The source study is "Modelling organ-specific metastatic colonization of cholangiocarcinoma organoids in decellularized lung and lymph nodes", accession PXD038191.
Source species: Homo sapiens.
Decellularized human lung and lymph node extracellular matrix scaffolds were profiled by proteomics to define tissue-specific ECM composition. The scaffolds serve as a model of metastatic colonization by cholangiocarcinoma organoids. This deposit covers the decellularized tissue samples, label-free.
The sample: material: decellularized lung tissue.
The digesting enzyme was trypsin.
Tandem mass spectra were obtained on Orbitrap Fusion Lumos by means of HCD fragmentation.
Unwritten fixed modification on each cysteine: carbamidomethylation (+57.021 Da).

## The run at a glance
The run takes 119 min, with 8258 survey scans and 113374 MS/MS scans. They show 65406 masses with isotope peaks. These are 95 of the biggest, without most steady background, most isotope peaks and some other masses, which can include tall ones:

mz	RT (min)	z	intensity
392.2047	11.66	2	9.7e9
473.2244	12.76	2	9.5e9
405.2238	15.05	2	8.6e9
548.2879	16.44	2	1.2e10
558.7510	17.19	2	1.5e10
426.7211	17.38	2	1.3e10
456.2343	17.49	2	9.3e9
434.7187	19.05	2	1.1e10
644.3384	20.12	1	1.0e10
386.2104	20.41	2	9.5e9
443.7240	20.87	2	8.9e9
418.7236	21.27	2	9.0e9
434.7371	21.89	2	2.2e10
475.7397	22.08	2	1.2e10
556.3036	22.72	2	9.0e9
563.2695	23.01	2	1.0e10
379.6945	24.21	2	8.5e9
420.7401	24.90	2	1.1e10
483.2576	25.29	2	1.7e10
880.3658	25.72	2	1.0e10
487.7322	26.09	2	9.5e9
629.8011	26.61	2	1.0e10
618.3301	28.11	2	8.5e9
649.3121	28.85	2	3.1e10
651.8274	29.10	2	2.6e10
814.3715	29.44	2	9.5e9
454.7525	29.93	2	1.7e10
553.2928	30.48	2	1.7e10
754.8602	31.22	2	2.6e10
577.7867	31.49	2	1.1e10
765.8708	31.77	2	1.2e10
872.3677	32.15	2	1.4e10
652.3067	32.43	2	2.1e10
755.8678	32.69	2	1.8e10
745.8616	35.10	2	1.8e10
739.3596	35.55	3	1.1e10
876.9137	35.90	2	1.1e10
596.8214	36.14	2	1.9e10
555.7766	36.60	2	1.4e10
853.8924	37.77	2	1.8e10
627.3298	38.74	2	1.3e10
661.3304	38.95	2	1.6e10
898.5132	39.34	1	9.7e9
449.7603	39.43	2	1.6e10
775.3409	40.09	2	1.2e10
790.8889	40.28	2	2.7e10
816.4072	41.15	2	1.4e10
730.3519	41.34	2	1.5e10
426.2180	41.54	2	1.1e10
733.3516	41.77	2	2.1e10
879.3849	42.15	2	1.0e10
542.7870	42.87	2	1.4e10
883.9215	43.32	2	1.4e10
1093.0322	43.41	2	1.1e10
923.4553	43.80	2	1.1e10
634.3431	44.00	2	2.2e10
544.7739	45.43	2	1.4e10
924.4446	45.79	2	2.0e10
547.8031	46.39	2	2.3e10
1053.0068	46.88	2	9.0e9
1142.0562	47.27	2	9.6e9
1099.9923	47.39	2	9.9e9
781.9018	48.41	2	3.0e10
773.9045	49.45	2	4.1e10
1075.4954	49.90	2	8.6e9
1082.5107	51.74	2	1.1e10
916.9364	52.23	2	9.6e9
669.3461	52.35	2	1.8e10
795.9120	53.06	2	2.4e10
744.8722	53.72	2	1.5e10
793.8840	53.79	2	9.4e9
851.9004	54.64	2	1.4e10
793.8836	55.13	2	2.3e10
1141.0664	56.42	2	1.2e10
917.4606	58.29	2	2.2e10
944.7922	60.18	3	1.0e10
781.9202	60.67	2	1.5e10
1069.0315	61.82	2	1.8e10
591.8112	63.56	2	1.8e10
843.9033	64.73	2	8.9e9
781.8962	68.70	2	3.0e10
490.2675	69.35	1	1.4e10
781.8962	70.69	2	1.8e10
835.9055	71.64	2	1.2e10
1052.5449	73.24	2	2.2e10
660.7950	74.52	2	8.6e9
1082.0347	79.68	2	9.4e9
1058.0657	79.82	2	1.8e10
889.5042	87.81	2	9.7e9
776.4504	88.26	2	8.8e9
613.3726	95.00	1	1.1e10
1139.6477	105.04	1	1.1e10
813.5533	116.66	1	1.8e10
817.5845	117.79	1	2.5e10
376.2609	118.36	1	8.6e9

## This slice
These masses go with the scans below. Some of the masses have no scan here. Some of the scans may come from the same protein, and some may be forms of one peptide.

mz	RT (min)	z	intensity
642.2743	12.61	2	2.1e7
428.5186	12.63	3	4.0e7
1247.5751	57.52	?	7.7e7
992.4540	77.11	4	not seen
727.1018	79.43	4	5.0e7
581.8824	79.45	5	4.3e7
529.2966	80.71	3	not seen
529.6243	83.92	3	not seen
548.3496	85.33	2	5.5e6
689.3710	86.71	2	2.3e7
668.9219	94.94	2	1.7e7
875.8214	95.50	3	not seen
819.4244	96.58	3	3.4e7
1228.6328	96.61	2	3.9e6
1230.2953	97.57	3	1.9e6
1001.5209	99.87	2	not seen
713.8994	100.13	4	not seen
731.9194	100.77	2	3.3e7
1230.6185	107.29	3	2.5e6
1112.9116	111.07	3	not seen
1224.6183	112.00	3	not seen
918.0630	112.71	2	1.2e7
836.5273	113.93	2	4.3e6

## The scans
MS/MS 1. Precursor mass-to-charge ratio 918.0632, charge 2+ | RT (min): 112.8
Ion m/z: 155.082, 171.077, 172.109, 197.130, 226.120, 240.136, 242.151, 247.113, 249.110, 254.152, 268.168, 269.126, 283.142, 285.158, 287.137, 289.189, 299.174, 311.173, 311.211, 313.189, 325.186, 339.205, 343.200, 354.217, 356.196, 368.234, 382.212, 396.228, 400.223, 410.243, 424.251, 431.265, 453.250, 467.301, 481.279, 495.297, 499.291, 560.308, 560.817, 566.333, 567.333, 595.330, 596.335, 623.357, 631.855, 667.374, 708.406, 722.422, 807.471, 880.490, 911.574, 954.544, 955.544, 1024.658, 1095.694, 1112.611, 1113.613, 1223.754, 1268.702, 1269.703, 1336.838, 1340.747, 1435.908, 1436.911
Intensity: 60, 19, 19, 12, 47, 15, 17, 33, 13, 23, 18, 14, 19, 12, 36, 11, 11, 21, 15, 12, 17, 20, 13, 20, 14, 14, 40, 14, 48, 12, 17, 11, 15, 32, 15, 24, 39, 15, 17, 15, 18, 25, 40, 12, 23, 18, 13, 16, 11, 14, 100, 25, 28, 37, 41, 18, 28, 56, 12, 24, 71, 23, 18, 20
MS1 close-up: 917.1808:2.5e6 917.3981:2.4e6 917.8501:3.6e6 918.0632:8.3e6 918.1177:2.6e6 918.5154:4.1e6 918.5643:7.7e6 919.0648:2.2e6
Proposed sequence: SAQLVIQALPSVLINIR (90%)
Assigned peaks: 911.574 y8, 1336.838 y12, 1223.754 y11, 400.223 b4, 1095.694 y10, 382.212 b4-H2O, 499.291 b5, 1024.658 y9, 287.137 b3, 1436.911 y13 isotope, 1435.908 y13, 722.422 b7-H2O, 481.279 b5-H2O, 269.126 b3-H2O, 410.243 int(QALP), 313.189 int(AQL)

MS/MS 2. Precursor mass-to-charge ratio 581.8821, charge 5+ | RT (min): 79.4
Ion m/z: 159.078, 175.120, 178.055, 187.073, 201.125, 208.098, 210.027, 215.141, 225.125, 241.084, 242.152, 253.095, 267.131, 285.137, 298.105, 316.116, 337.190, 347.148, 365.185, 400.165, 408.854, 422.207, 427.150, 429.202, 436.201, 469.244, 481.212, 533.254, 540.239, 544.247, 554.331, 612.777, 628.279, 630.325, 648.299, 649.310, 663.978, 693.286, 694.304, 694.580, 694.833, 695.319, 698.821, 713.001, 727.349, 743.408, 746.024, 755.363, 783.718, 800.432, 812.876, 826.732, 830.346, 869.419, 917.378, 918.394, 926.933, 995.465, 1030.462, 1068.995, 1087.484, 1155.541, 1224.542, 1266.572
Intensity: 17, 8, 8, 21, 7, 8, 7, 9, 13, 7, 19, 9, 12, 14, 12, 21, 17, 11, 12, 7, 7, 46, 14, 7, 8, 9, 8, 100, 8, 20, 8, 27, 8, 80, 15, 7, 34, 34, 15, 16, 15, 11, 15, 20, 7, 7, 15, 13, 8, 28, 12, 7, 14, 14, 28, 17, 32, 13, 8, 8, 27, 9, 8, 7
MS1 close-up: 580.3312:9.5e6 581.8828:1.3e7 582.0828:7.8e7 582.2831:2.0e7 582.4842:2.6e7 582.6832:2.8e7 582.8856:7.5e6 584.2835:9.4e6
Proposed sequence: IQGEEIVFHDLN(deam)LTAHGISHCPTCR (99%)
Assigned peaks: 533.254 y4, 663.978 y17+++, 693.286 y5, 926.933 y16++, 917.378 y7, 612.777 y10++, 1087.484 y9, 187.073 int(GE), 316.116 int(GEE), 544.247 y9++, 713.001 y18+++, 242.152 b2, 159.078 int(GE-CO), 698.821 y12++, 746.024 y19+++, 648.299 y11++, 285.137 int(FH), 830.346 y6, 869.419 y15++, 755.363 y13++, 995.465 y17++, 225.125 b2-NH3, 812.876 y14++, 298.105 int(GEE-H2O), 267.131 y4++, 347.148 y5++, 253.095 int(HD), 215.141 int(LT), 436.201 y3, 540.239 b5-NH3, 783.718 y20+++, 1224.542 y10, 1030.462 y8, 1068.995 y18++, 175.120 y1, 400.165 int(FHD), 826.732 y21+++, 429.202 int(GEEI), 408.854 y10+++, 201.125 int(IS)

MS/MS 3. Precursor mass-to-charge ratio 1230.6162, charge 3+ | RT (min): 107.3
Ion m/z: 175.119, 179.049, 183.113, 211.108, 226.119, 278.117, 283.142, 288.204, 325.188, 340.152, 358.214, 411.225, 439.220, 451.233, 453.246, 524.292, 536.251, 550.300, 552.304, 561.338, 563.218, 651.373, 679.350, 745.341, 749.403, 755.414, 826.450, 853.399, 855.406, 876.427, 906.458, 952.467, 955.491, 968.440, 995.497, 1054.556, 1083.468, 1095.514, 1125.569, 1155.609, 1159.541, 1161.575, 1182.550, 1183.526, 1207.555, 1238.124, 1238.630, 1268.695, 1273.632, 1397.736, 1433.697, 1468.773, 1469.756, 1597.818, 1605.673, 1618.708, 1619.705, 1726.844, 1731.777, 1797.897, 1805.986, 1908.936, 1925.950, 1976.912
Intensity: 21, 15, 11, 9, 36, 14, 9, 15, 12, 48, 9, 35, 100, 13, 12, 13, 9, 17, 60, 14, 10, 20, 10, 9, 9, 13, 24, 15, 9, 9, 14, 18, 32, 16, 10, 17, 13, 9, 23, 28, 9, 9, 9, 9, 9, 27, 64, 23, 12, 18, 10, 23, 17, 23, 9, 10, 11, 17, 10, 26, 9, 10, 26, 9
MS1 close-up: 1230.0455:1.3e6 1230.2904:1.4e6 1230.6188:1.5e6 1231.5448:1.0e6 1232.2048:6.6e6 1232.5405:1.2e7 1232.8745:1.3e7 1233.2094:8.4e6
Proposed sequence: Q(deam)VEVIVDTGAMAPGAPQVQAEEAELTVEAGHTATLR (98%)
Assigned peaks: 439.220 b4-H2O, 1238.630 y24++ isotope, 552.304 b5-H2O, 340.152 b3-H2O, 226.119 int(PQ), 955.491 y9, 1155.609 y11, 1238.124 y24++, 1797.897 y17, 1925.950 y18, 826.450 y8, 1468.773 y14, 1597.818 y15, 1125.569 y21++, 1268.695 y12, 175.119 y1, 651.373 b6-H2O, 1397.736 y13, 550.300 int(PGAPQV), 1726.844 y16, 1054.556 y10, 288.204 y2, 561.338 y5, 755.414 y7, 1273.632 y25++, 325.188 int(PQV), 453.246 int(PQVQ), 1908.936 y18-NH3, 995.497 b10-H2O, 211.108 b2-H2O

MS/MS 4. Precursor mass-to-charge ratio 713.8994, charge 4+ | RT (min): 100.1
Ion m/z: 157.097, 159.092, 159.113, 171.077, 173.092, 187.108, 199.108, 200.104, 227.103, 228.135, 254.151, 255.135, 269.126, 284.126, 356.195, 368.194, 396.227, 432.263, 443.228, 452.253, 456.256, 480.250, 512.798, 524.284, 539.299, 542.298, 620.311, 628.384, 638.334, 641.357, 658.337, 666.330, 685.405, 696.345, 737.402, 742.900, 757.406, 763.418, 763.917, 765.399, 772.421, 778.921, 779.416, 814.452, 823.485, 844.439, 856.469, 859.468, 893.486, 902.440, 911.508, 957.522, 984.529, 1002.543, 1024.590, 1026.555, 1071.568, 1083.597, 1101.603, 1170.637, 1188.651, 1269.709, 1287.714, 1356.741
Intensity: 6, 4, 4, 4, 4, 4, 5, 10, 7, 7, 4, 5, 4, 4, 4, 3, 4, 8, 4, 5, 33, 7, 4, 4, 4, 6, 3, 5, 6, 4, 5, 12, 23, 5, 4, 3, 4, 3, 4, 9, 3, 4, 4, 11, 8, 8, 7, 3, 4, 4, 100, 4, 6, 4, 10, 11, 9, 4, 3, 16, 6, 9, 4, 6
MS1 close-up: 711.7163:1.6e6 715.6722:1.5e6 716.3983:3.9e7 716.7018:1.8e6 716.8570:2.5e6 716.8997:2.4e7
Proposed sequence: GVAQSVVNLSVHGPPTVSVLPEGPVWVK (90%)
Assigned peaks: 911.508 y8, 456.256 y8++, 685.405 y6, 666.330 int(PEGPVW), 814.452 y7, 200.104 int(AQ), 1024.590 y9, 432.263 y3, 856.469 b18-H2O++, 480.250 int(PEGPV), 227.103 int(PE), 228.135 b3, 157.097 b2, 542.298 b6, 984.529 y19-NH3++, 628.384 y5, 199.108 int(PT), 356.195 b4, 187.108 int(SV), 737.402 b8-H2O, 284.126 int(PEG), 443.228 b5, 254.151 int(GPV), 893.486 y8-H2O, 524.284 b6-H2O, 159.113 int(SV-CO), 641.357 b7, 512.798 y9++, 159.092 Imm-W, 763.917 b16-NH3++, 763.418 b16-H2O++, 772.421 b16++

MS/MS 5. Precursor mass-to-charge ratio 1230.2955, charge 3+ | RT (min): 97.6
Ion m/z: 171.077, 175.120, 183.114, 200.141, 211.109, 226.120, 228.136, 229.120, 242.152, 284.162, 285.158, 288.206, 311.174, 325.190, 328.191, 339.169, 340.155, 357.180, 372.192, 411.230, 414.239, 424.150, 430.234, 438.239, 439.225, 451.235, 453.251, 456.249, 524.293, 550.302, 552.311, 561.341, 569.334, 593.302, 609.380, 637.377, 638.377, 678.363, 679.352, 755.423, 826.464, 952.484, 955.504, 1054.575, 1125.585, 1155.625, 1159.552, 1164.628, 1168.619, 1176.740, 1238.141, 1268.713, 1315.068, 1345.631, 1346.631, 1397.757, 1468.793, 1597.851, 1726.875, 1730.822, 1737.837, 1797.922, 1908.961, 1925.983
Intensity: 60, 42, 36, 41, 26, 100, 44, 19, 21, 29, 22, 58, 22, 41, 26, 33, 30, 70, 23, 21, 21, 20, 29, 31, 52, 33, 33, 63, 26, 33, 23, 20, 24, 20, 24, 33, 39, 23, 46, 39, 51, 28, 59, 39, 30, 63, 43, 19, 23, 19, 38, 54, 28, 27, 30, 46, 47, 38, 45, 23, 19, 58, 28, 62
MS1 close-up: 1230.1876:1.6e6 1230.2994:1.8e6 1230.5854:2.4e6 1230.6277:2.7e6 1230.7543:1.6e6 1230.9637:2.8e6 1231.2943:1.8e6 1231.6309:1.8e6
Against scan 3, this peptide measures about 0.96 Da lighter. Shared peaks include scan 3's y13, y14, y15, y16, y17, y18, y21++ and y24++.
Proposed sequence: QVEVIVDTGAMAPGAPQVQAEEAELTVEAGHTATLR (99%)
Assigned peaks: 226.120 int(PQ), 357.180 b3, 1155.625 y11, 456.249 b4, 1925.983 y18, 955.504 y9, 288.206 y2, 1797.922 y17, 1268.713 y12, 439.225 b4-NH3, 826.464 y8, 1468.793 y14, 1397.757 y13, 1726.875 y16, 228.136 b2, 175.120 y1, 325.190 int(PQV), 200.141 a2, 755.423 y7, 1054.575 y10, 1238.141 y24++, 1597.851 y15, 550.302 int(PGAPQV), 339.169 b3-H2O, 451.235 int(PGAPQ), 453.251 int(PQVQ), 438.239 b4-H2O, 1125.585 y21++, 340.155 b3-NH3, 1908.961 y18-NH3, 211.109 b2-NH3, 328.191 int(VEV), 569.334 b5, 552.311 b5-NH3, 561.341 y5, 229.120 int(VE)

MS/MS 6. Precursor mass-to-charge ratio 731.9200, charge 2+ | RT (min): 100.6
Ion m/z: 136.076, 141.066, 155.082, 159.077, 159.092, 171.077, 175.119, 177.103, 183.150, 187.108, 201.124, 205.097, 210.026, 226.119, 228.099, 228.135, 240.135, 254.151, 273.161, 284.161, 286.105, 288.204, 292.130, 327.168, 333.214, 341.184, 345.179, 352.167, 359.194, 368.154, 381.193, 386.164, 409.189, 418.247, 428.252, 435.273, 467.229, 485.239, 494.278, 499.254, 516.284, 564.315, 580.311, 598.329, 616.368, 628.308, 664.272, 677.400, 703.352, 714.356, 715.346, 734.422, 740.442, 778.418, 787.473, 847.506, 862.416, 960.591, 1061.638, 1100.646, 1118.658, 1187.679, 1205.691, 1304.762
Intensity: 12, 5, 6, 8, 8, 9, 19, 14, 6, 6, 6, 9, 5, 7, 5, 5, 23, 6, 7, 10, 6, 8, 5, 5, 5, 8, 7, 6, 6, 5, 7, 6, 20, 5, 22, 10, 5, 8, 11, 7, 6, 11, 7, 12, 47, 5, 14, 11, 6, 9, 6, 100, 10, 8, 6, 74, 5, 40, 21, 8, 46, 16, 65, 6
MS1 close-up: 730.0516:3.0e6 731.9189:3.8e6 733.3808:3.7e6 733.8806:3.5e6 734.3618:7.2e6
Proposed sequence: GTVSGTLIGLEFIR (99%)
Assigned peaks: 734.422 y6, 847.506 y7, 1205.691 y11, 1118.658 y10, 960.591 y8, 240.135 b3-H2O, 1061.638 y9, 175.119 y1, 1187.679 y11-H2O, 564.315 y4, 677.400 y5, 435.273 y3, 1100.646 y10-H2O, 288.204 y2, 485.239 b6-H2O, 159.077 b2, 345.179 b4, 187.108 int(VS), 359.194 int(SGTL), 201.124 int(TV), 1304.762 y12, 327.168 b4-H2O, 141.066 b2-H2O, 418.247 y3-NH3

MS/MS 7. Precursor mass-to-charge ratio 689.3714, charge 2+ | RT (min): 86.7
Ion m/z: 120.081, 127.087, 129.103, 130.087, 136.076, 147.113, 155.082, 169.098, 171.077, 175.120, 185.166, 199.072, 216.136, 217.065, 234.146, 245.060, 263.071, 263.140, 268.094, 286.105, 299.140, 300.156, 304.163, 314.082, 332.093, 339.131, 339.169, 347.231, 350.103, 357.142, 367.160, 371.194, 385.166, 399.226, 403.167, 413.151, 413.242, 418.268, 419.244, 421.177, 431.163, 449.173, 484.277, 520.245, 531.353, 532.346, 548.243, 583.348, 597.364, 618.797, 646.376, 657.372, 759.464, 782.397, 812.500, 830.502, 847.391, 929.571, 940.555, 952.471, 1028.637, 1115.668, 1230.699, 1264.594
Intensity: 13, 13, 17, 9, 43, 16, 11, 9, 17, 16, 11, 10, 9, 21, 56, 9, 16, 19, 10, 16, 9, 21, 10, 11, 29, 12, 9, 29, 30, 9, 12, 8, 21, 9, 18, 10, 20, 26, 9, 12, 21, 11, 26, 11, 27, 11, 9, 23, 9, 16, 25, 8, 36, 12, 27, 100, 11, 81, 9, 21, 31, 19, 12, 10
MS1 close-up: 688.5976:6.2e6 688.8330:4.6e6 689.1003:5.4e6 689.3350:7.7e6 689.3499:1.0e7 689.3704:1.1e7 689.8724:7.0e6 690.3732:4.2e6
Proposed sequence: M(ox)N(deam)SVVALDLAISK (99%)
Assigned peaks: 830.502 y8, 929.571 y9, 234.146 y2, 759.464 y7, 1028.637 y10, 350.103 b3, 347.231 y3, 332.093 b3-H2O, 531.353 y5, 418.268 y4, 646.376 y6, 300.156 int(ALD), 431.163 b4-H2O, 413.242 int(ALDL), 1115.668 y11, 129.103 y1-H2O, 286.105 b3-CH4SO, 147.113 y1, 263.071 b2, 421.177 a4, 1230.699 y12, 520.245 a5, 847.391 b8, 449.173 b4, 199.072 b2-CH4SO, 399.226 int(VALD), 216.136 y2-H2O, 130.087 y1-NH3, 548.243 b5, 245.060 b2-H2O, 657.372 p-CH4SO++

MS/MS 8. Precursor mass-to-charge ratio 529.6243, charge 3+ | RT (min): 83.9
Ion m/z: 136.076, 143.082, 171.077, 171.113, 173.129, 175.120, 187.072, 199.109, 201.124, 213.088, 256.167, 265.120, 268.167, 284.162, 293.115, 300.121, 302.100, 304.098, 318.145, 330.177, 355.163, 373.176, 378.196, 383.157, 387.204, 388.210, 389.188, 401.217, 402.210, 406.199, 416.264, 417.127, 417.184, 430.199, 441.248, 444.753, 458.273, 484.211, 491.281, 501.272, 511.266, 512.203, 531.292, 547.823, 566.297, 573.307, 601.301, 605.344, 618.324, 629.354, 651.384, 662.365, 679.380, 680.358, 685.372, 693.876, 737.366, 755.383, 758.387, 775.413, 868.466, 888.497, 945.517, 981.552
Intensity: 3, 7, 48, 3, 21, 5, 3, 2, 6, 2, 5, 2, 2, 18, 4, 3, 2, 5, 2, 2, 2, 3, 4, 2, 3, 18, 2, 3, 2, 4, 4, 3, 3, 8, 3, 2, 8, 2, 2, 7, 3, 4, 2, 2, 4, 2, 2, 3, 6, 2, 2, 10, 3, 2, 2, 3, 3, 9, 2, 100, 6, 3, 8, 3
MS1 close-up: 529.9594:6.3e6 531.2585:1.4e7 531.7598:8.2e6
Proposed sequence: SLEYLLLHSN(deam)QLR (95%)
Assigned peaks: 173.129 a2, 755.383 y6, 201.124 b2, 868.466 y7, 618.324 y5, 175.120 y1, 416.264 y3, 406.199 int(LEY), 378.196 y6++, 693.876 y11++, 136.076 Imm-Y, 981.552 y8, 737.366 y6-H2O, 547.823 y9++, 629.354 y10++, 491.281 y8++, 601.301 y5-NH3, 531.292 y4

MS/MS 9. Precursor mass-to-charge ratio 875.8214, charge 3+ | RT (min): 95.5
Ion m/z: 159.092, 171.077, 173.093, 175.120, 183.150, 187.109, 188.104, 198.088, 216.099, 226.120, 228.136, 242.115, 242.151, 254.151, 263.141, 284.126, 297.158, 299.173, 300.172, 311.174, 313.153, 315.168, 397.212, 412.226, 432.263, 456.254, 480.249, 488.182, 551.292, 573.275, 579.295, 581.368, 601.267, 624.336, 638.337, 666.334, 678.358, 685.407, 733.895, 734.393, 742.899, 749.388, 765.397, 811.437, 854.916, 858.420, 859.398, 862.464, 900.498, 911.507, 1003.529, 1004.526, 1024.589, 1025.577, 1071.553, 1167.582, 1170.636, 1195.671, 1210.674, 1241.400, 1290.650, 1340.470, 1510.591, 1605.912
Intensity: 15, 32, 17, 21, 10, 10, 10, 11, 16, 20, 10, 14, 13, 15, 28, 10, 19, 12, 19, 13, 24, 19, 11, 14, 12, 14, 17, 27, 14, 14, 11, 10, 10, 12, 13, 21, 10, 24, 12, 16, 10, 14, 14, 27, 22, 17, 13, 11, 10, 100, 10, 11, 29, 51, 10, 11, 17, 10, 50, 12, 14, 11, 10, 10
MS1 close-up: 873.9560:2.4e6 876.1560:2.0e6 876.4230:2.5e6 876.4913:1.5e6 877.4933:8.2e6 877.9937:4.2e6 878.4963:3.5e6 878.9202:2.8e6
Against scan 4, the neutral mass is about 227.13 Da lighter. The peaks in common include that scan's y3, y6, y8, y8++ and y9. Shifted by that mass: that scan's b5 to 216.099 (b2 here), b6 to 315.168 (b3 here).
Proposed sequence: QSVVNLSVHGPPTVSVLPEGPVWVK (90%)
Assigned peaks: 911.507 y8, 1024.589 y9, 685.407 y6, 315.168 b3, 297.158 b3-H2O, 480.249 int(PEGPV), 216.099 b2, 159.092 Imm-W, 254.151 int(GPV), 551.292 b11-NH3++, 456.254 y8++, 432.263 y3, 624.336 b6-NH3, 1004.526 b10-NH3, 397.212 b4-NH3, 198.088 b2-H2O, 1003.529 b10-H2O, 742.899 b15-H2O++, 284.126 int(PEG), 188.104 a2

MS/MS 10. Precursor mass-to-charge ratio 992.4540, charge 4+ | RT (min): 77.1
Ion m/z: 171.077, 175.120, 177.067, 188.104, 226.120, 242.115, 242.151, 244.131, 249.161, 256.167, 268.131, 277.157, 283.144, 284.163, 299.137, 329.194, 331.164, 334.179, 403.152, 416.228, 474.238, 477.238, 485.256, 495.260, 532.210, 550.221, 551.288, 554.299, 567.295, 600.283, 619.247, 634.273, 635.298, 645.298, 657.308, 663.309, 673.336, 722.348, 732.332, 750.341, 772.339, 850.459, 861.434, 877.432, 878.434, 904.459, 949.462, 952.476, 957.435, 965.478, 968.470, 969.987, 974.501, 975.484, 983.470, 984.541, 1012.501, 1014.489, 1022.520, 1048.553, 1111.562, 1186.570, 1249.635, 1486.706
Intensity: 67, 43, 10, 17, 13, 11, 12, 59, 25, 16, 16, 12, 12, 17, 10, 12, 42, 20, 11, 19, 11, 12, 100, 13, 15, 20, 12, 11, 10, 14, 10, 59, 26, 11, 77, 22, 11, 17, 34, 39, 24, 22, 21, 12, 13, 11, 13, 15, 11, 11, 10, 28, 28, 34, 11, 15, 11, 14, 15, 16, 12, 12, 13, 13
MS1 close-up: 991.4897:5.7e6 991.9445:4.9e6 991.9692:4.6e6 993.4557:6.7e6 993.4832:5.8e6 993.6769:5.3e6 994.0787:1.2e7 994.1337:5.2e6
Proposed sequence: LYGITTALSQCPQGHN(deam)YCSVNNGGCTHLCLATPGSR at M+1 (65%); or LYGITTALSQCPQ(deam)GHNYCSVNNGGCTHLCLATPGSR at M+1 (15%)
Assigned peaks (first sequence): 175.120 y1, 974.501 y9, 249.161 a2, 861.434 y8, 334.179 b3, 416.228 y4, 1048.553 b10, 1486.706 y14, 1111.562 y10, 477.238 y13+++, 277.157 b2

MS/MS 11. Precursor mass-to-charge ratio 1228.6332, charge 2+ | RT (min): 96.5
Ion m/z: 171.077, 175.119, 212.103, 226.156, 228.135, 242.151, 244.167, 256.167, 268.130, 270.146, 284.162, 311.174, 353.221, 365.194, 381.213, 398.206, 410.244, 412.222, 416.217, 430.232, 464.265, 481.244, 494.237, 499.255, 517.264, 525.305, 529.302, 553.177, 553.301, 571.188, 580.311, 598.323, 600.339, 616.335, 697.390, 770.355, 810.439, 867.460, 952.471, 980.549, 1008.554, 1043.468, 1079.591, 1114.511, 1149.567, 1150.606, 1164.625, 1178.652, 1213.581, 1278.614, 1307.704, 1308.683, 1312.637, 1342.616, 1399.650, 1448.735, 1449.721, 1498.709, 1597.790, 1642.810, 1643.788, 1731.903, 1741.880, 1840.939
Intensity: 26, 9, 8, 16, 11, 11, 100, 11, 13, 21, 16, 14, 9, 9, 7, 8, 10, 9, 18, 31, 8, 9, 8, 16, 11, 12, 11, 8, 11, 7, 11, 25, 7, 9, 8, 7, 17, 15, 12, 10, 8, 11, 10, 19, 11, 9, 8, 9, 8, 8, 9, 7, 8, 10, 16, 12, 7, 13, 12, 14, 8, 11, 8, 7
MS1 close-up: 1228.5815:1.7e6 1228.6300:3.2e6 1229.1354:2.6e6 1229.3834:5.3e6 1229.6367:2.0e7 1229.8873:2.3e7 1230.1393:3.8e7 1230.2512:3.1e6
Proposed sequence: TSVQTVVVGHAVEFECLALGDPK (99%)
Assigned peaks: 244.167 y2, 171.077 b2-H2O, 598.323 b6-H2O, 270.146 b3-H2O, 416.217 b4, 499.255 b5-H2O, 226.156 y2-H2O, 1642.810 y15, 529.302 y5, 256.167 int(VVG), 242.151 int(ALG), 1149.567 y10, 228.135 int(VQ), 517.264 b5, 1079.591 b11, 365.194 int(VGHA), 616.335 b6, 1178.652 b12, 1307.704 b13, 1741.880 y16, 1278.614 y11, 1008.554 b10, 697.390 b7-H2O, 398.206 b4-H2O, 1840.939 y17, 600.339 y6

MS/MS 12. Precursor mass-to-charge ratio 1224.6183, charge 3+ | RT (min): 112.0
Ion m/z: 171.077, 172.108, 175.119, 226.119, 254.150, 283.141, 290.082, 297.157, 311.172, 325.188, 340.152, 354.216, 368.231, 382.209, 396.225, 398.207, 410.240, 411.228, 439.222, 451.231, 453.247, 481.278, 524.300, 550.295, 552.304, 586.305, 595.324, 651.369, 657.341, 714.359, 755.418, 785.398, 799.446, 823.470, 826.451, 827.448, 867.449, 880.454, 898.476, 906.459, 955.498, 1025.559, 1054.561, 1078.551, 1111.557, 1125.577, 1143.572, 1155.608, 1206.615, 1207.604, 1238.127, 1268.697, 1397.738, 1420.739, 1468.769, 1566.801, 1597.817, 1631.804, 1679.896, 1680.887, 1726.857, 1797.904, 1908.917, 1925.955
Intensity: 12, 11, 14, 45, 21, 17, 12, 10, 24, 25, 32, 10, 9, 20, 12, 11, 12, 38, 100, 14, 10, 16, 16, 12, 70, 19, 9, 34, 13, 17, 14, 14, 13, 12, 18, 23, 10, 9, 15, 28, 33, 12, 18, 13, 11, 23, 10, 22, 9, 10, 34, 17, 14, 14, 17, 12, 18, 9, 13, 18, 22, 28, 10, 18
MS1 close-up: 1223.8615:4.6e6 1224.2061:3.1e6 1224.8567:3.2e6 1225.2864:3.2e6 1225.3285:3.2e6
Against scan 5, this peptide measures about 17.03 Da lighter. Shared peaks include that scan's y13, y14, y15, y16, y17, y18, y21++ and y24++. Moved by the same mass: that scan's b3 to 340.152, b4 to 439.222, b5 to 552.304.
Proposed sequence: (pyro)-QVEVIVDTGAMAPGAPQVQAEEAELTVEAGHTATLR (99%)
Assigned peaks: 439.222 b4, 552.304 b5, 226.119 int(PQ), 1238.127 y24++, 651.369 b6, 955.498 y9, 340.152 b3, 1797.904 y17, 906.459 b9-H2O, 325.188 int(PQV), 1125.577 y21++, 1155.608 y11, 1726.857 y16, 1597.817 y15, 1054.561 y10, 1925.955 y18, 826.451 y8, 1468.769 y14, 1268.697 y12, 1397.738 y13, 755.418 y7, 175.119 y1, 451.231 int(PGAPQ), 396.225 int(APQV), 550.295 int(PGAPQV), 1111.557 y33+++, 297.157 int(APQ), 453.247 int(PQVQ), 867.449 b8, 1908.917 y18-NH3

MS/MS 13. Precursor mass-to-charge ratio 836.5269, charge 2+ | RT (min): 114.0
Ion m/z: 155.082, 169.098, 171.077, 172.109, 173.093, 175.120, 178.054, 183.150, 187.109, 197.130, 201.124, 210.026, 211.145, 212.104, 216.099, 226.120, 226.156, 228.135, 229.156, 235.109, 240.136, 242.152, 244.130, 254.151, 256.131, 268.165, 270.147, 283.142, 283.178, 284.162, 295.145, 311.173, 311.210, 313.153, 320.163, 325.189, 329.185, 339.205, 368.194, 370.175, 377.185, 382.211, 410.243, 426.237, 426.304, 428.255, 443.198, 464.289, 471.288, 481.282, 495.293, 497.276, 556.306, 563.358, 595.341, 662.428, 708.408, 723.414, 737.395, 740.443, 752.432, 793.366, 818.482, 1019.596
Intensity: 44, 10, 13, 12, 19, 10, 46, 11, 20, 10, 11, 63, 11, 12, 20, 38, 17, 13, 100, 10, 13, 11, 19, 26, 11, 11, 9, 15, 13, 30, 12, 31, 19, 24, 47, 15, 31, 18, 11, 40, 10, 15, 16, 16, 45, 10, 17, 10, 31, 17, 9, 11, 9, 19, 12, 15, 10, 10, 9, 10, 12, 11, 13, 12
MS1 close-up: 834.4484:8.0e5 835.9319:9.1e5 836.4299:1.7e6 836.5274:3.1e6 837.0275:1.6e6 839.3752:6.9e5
Proposed sequence: SQLVQPVGPLVVLLPL (85%)
Assigned peaks: 229.156 y2, 311.173 b3-H2O, 329.185 b3, 216.099 b2, 410.243 b4-H2O, 1019.596 b10, 752.432 b7, 211.145 y2-H2O, 428.255 b4, 556.306 b5

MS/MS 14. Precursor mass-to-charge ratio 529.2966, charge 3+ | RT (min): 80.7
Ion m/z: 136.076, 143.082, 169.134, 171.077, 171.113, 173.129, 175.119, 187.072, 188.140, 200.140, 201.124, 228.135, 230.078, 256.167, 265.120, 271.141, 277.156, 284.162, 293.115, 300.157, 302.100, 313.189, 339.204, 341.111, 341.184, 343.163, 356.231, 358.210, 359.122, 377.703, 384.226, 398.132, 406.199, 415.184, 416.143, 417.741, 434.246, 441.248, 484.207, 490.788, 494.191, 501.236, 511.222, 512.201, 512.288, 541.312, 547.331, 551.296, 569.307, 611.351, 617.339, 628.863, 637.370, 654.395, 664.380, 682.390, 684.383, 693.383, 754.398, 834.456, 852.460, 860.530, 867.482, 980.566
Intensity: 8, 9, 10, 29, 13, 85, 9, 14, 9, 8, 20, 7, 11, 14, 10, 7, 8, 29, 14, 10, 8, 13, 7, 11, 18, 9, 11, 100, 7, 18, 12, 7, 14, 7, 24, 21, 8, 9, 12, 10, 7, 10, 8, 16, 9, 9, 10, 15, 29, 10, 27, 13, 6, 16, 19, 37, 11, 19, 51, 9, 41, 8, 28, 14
Against scan 8, this peptide measures about 0.98 Da lighter. Shared peaks include scan 8's b2 and y1. Shifted by that mass, divided by the ion's charge: scan 8's y5 to 617.339, y6 to 754.398, y6++ to 377.703, y7 to 867.482, y8 to 980.566.
Proposed sequence: SLEYLLLHSNQLR (99%)
Assigned peaks: 173.129 a2, 754.398 y6, 867.482 y7, 617.339 y5, 201.124 b2, 693.383 y11++, 377.703 y6++, 406.199 int(LEY), 980.566 y8, 628.863 y10++, 684.383 y11-H2O++, 490.788 y8++, 547.331 y9++, 175.119 y1, 136.076 Imm-Y, 434.246 y7++

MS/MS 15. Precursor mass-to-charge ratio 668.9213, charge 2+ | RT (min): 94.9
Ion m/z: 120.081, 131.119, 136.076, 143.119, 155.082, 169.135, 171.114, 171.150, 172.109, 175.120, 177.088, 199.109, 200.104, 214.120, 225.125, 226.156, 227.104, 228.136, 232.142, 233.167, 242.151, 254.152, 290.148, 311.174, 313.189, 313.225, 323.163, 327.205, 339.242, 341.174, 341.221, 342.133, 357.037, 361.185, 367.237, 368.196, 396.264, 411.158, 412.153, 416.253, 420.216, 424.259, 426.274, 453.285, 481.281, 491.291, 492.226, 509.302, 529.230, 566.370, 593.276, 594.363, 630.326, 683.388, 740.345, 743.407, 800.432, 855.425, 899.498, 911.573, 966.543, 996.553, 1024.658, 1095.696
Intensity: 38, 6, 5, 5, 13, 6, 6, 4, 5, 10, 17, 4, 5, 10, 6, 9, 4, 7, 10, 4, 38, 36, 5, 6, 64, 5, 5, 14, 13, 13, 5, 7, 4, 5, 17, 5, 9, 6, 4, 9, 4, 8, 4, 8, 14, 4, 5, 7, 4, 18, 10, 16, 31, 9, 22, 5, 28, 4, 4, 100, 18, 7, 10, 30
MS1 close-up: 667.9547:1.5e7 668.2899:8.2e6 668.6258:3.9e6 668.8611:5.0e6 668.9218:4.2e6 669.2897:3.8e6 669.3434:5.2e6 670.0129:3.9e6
Compared with scan 1, this peptide measures about 498.28 Da lighter. Shared peaks include that scan's y8, y9 and y10.
Proposed sequence: IQALPSVLINIR (65%)
Assigned peaks: 911.573 y8, 313.189 b3, 242.151 b2, 1095.696 y10, 175.120 y1, 1024.658 y9, 225.125 b2-NH3, 341.221 int(LIN), 426.274 b4

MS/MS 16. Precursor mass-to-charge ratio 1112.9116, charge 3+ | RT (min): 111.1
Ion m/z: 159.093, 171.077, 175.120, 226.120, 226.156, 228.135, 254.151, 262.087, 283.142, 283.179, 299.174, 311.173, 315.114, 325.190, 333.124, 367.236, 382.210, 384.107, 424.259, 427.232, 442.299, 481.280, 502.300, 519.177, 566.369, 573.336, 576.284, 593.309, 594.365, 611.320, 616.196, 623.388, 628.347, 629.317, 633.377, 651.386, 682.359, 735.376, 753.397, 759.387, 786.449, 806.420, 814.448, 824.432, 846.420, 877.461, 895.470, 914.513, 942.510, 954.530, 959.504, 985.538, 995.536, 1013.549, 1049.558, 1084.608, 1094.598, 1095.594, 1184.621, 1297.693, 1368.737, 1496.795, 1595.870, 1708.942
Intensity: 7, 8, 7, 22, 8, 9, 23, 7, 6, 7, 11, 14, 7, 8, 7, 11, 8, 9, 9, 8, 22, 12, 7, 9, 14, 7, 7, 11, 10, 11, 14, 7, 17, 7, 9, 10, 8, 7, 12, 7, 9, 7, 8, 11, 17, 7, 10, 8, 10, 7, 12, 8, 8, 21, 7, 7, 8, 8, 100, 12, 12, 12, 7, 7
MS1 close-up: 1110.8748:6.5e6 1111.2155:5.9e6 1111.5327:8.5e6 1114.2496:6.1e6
Proposed sequence: CTATN(deam)AAGTTQSHVLLLVQALPQISMPQEVR at M+1 (75%); or CTATNAAGTTQ(deam)SHVLLLVQALPQISMPQEVR at M+1 (15%)
Assigned peaks (first sequence): 1184.621 y10, 628.347 y5, 846.420 y7, 1368.737 y12, 1297.693 y11, 1496.795 y13, 959.504 y8, 611.320 y5-NH3, 299.174 int(VQA), 175.120 y1, 1708.942 y15, 333.124 b3, 262.087 b2, 315.114 b3-H2O, 1595.870 y14, 759.387 y6

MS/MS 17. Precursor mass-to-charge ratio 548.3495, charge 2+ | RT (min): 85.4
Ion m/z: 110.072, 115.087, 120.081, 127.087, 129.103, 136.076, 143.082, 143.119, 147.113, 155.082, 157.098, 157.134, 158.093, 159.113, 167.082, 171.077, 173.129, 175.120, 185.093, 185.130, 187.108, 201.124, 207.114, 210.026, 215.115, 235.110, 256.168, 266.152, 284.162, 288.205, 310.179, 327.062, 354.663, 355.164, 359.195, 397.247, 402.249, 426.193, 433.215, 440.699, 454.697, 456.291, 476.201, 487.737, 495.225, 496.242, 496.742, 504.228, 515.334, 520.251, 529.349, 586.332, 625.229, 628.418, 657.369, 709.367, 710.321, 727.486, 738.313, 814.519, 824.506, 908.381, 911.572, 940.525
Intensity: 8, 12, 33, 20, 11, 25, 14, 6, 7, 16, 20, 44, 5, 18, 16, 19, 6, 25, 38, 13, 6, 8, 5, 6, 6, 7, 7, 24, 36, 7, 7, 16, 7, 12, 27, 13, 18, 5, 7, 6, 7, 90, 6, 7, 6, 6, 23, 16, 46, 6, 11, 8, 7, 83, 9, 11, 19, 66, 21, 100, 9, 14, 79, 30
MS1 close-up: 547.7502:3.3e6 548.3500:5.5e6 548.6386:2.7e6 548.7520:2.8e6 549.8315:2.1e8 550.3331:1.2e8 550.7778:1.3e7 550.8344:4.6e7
Proposed sequence: ALPSVLINIR (99%)
Assigned peaks: 814.519 y7, 456.291 y8++, 628.418 y5, 911.572 y8, 727.486 y6, 515.334 y4, 157.134 a2, 185.093 int(PS), 284.162 int(PSV), 175.120 y1, 266.152 int(PSV-H2O), 157.098 int(PS-CO), 159.113 int(SV-CO), 402.249 y3, 167.082 int(PS-H2O), 397.247 int(LPSV), 185.130 b2, 288.205 y2, 187.108 int(SV), 158.093 y1-NH3

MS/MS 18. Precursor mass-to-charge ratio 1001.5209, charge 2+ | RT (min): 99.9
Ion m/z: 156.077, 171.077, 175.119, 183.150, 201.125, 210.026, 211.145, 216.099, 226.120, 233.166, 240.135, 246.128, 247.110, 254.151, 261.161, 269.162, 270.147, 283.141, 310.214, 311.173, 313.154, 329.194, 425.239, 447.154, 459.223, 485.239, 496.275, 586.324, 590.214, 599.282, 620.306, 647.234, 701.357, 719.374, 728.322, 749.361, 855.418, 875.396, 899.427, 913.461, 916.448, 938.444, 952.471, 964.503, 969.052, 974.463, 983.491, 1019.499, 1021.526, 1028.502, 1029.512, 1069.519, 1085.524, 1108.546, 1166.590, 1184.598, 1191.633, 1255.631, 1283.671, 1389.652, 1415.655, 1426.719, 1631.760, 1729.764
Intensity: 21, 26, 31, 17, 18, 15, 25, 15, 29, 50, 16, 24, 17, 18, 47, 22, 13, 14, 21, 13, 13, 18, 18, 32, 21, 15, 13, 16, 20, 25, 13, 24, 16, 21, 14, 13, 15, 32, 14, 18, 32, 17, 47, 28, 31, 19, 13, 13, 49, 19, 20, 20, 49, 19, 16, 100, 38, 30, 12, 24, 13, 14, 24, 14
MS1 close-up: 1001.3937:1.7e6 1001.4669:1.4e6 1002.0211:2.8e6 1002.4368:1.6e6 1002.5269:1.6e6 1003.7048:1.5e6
Proposed sequence: IFVGSSQVPIVFENTDLH (99%)
Assigned peaks: 1184.598 y10, 233.166 a2, 261.161 b2, 875.396 y7, 599.282 y5, 269.162 y2, 719.374 b7, 310.214 int(VPI), 156.077 y1, 974.463 y8, 1166.590 y10-H2O, 586.324 int(PIVFE), 485.239 y4, 728.322 y6, 1283.671 y11

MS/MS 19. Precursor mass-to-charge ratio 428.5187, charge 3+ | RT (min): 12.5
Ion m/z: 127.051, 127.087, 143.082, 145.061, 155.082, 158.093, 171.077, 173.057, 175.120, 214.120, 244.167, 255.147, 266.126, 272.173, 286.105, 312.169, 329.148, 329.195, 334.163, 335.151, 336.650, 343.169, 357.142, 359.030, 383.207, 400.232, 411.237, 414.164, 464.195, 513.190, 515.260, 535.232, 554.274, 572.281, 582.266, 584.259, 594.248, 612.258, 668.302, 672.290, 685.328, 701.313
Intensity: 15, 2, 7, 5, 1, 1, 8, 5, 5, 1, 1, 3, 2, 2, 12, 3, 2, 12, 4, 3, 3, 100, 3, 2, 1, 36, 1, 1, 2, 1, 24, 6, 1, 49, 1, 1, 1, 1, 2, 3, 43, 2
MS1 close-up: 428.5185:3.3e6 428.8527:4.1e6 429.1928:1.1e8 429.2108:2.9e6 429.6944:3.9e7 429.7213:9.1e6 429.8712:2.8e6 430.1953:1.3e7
Proposed sequence: HQCSVHAECR (90%)
Assigned peaks: 535.232 y4, 175.120 y1, 672.290 y5, 335.151 y2, 336.650 y5++, 464.195 y3, 266.126 b2, 612.258 b5, 158.093 y1-NH3, 594.248 b5-H2O, 513.190 b4

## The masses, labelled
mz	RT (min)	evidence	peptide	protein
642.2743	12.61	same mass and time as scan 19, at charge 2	HQCSVHAECR	NID1
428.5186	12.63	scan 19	HQCSVHAECR	NID1
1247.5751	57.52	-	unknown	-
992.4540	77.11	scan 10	LYGITTALSQCPQGHN(deam)YCSVNNGGCTHLCLATPGSR at M+1 (uncertain)	NID1
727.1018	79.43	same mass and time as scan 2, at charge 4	IQGEEIVFHDLN(deam)LTAHGISHCPTCR	HSPG2
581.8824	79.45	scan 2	IQGEEIVFHDLN(deam)LTAHGISHCPTCR	HSPG2
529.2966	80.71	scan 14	SLEYLLLHSNQLR	PODN
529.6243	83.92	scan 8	SLEYLLLHSN(deam)QLR	PODN
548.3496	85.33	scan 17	ALPSVLINIR	HSPG2
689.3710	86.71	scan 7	M(ox)N(deam)SVVALDLAISK	NID1
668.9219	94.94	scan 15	IQALPSVLINIR (uncertain)	HSPG2, if the peptide is right
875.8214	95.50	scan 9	QSVVNLSVHGPPTVSVLPEGPVWVK	HSPG2
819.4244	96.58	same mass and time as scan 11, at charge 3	TSVQTVVVGHAVEFECLALGDPK	HSPG2
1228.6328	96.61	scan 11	TSVQTVVVGHAVEFECLALGDPK	HSPG2
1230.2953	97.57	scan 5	QVEVIVDTGAMAPGAPQVQAEEAELTVEAGHTATLR	HSPG2
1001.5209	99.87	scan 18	IFVGSSQVPIVFENTDLH	NID1
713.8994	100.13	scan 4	GVAQSVVNLSVHGPPTVSVLPEGPVWVK	HSPG2
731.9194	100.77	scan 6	GTVSGTLIGLEFIR	PCSK9
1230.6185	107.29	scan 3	Q(deam)VEVIVDTGAMAPGAPQVQAEEAELTVEAGHTATLR	HSPG2
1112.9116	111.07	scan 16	CTATN(deam)AAGTTQSHVLLLVQALPQISMPQEVR at M+1 (uncertain)	HSPG2
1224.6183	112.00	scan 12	(pyro)-QVEVIVDTGAMAPGAPQVQAEEAELTVEAGHTATLR	HSPG2
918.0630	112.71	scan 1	SAQLVIQALPSVLINIR	HSPG2
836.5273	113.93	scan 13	SQLVQPVGPLVVLLPL	PCSK9

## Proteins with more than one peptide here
- Scans 1, 2, 3, 4, 5, 9, 11, 12, 16 and 17: 8 peptides of Basement membrane-specific heparan sulfate proteoglycan core protein (HSPG2, P98160). These scans cover residues 3098-3125, 3197-3232, 3478-3517, 3555-3585 and 3825-3849 of its 4391 residues. Scan 15 may belong here too.
- Scans 6 and 13: 2 peptides of Proprotein convertase subtilisin/kexin type 9 (PCSK9, Q8NBP7). These scans cover residues 259-272 and 274-289 of its 692 residues.
- Scans 7, 10, 18 and 19: 4 peptides of Nidogen-1 (NID1, P14543). These scans cover residues 395-404, 442-459, 1170-1182 and 1195-1230 of its 1247 residues.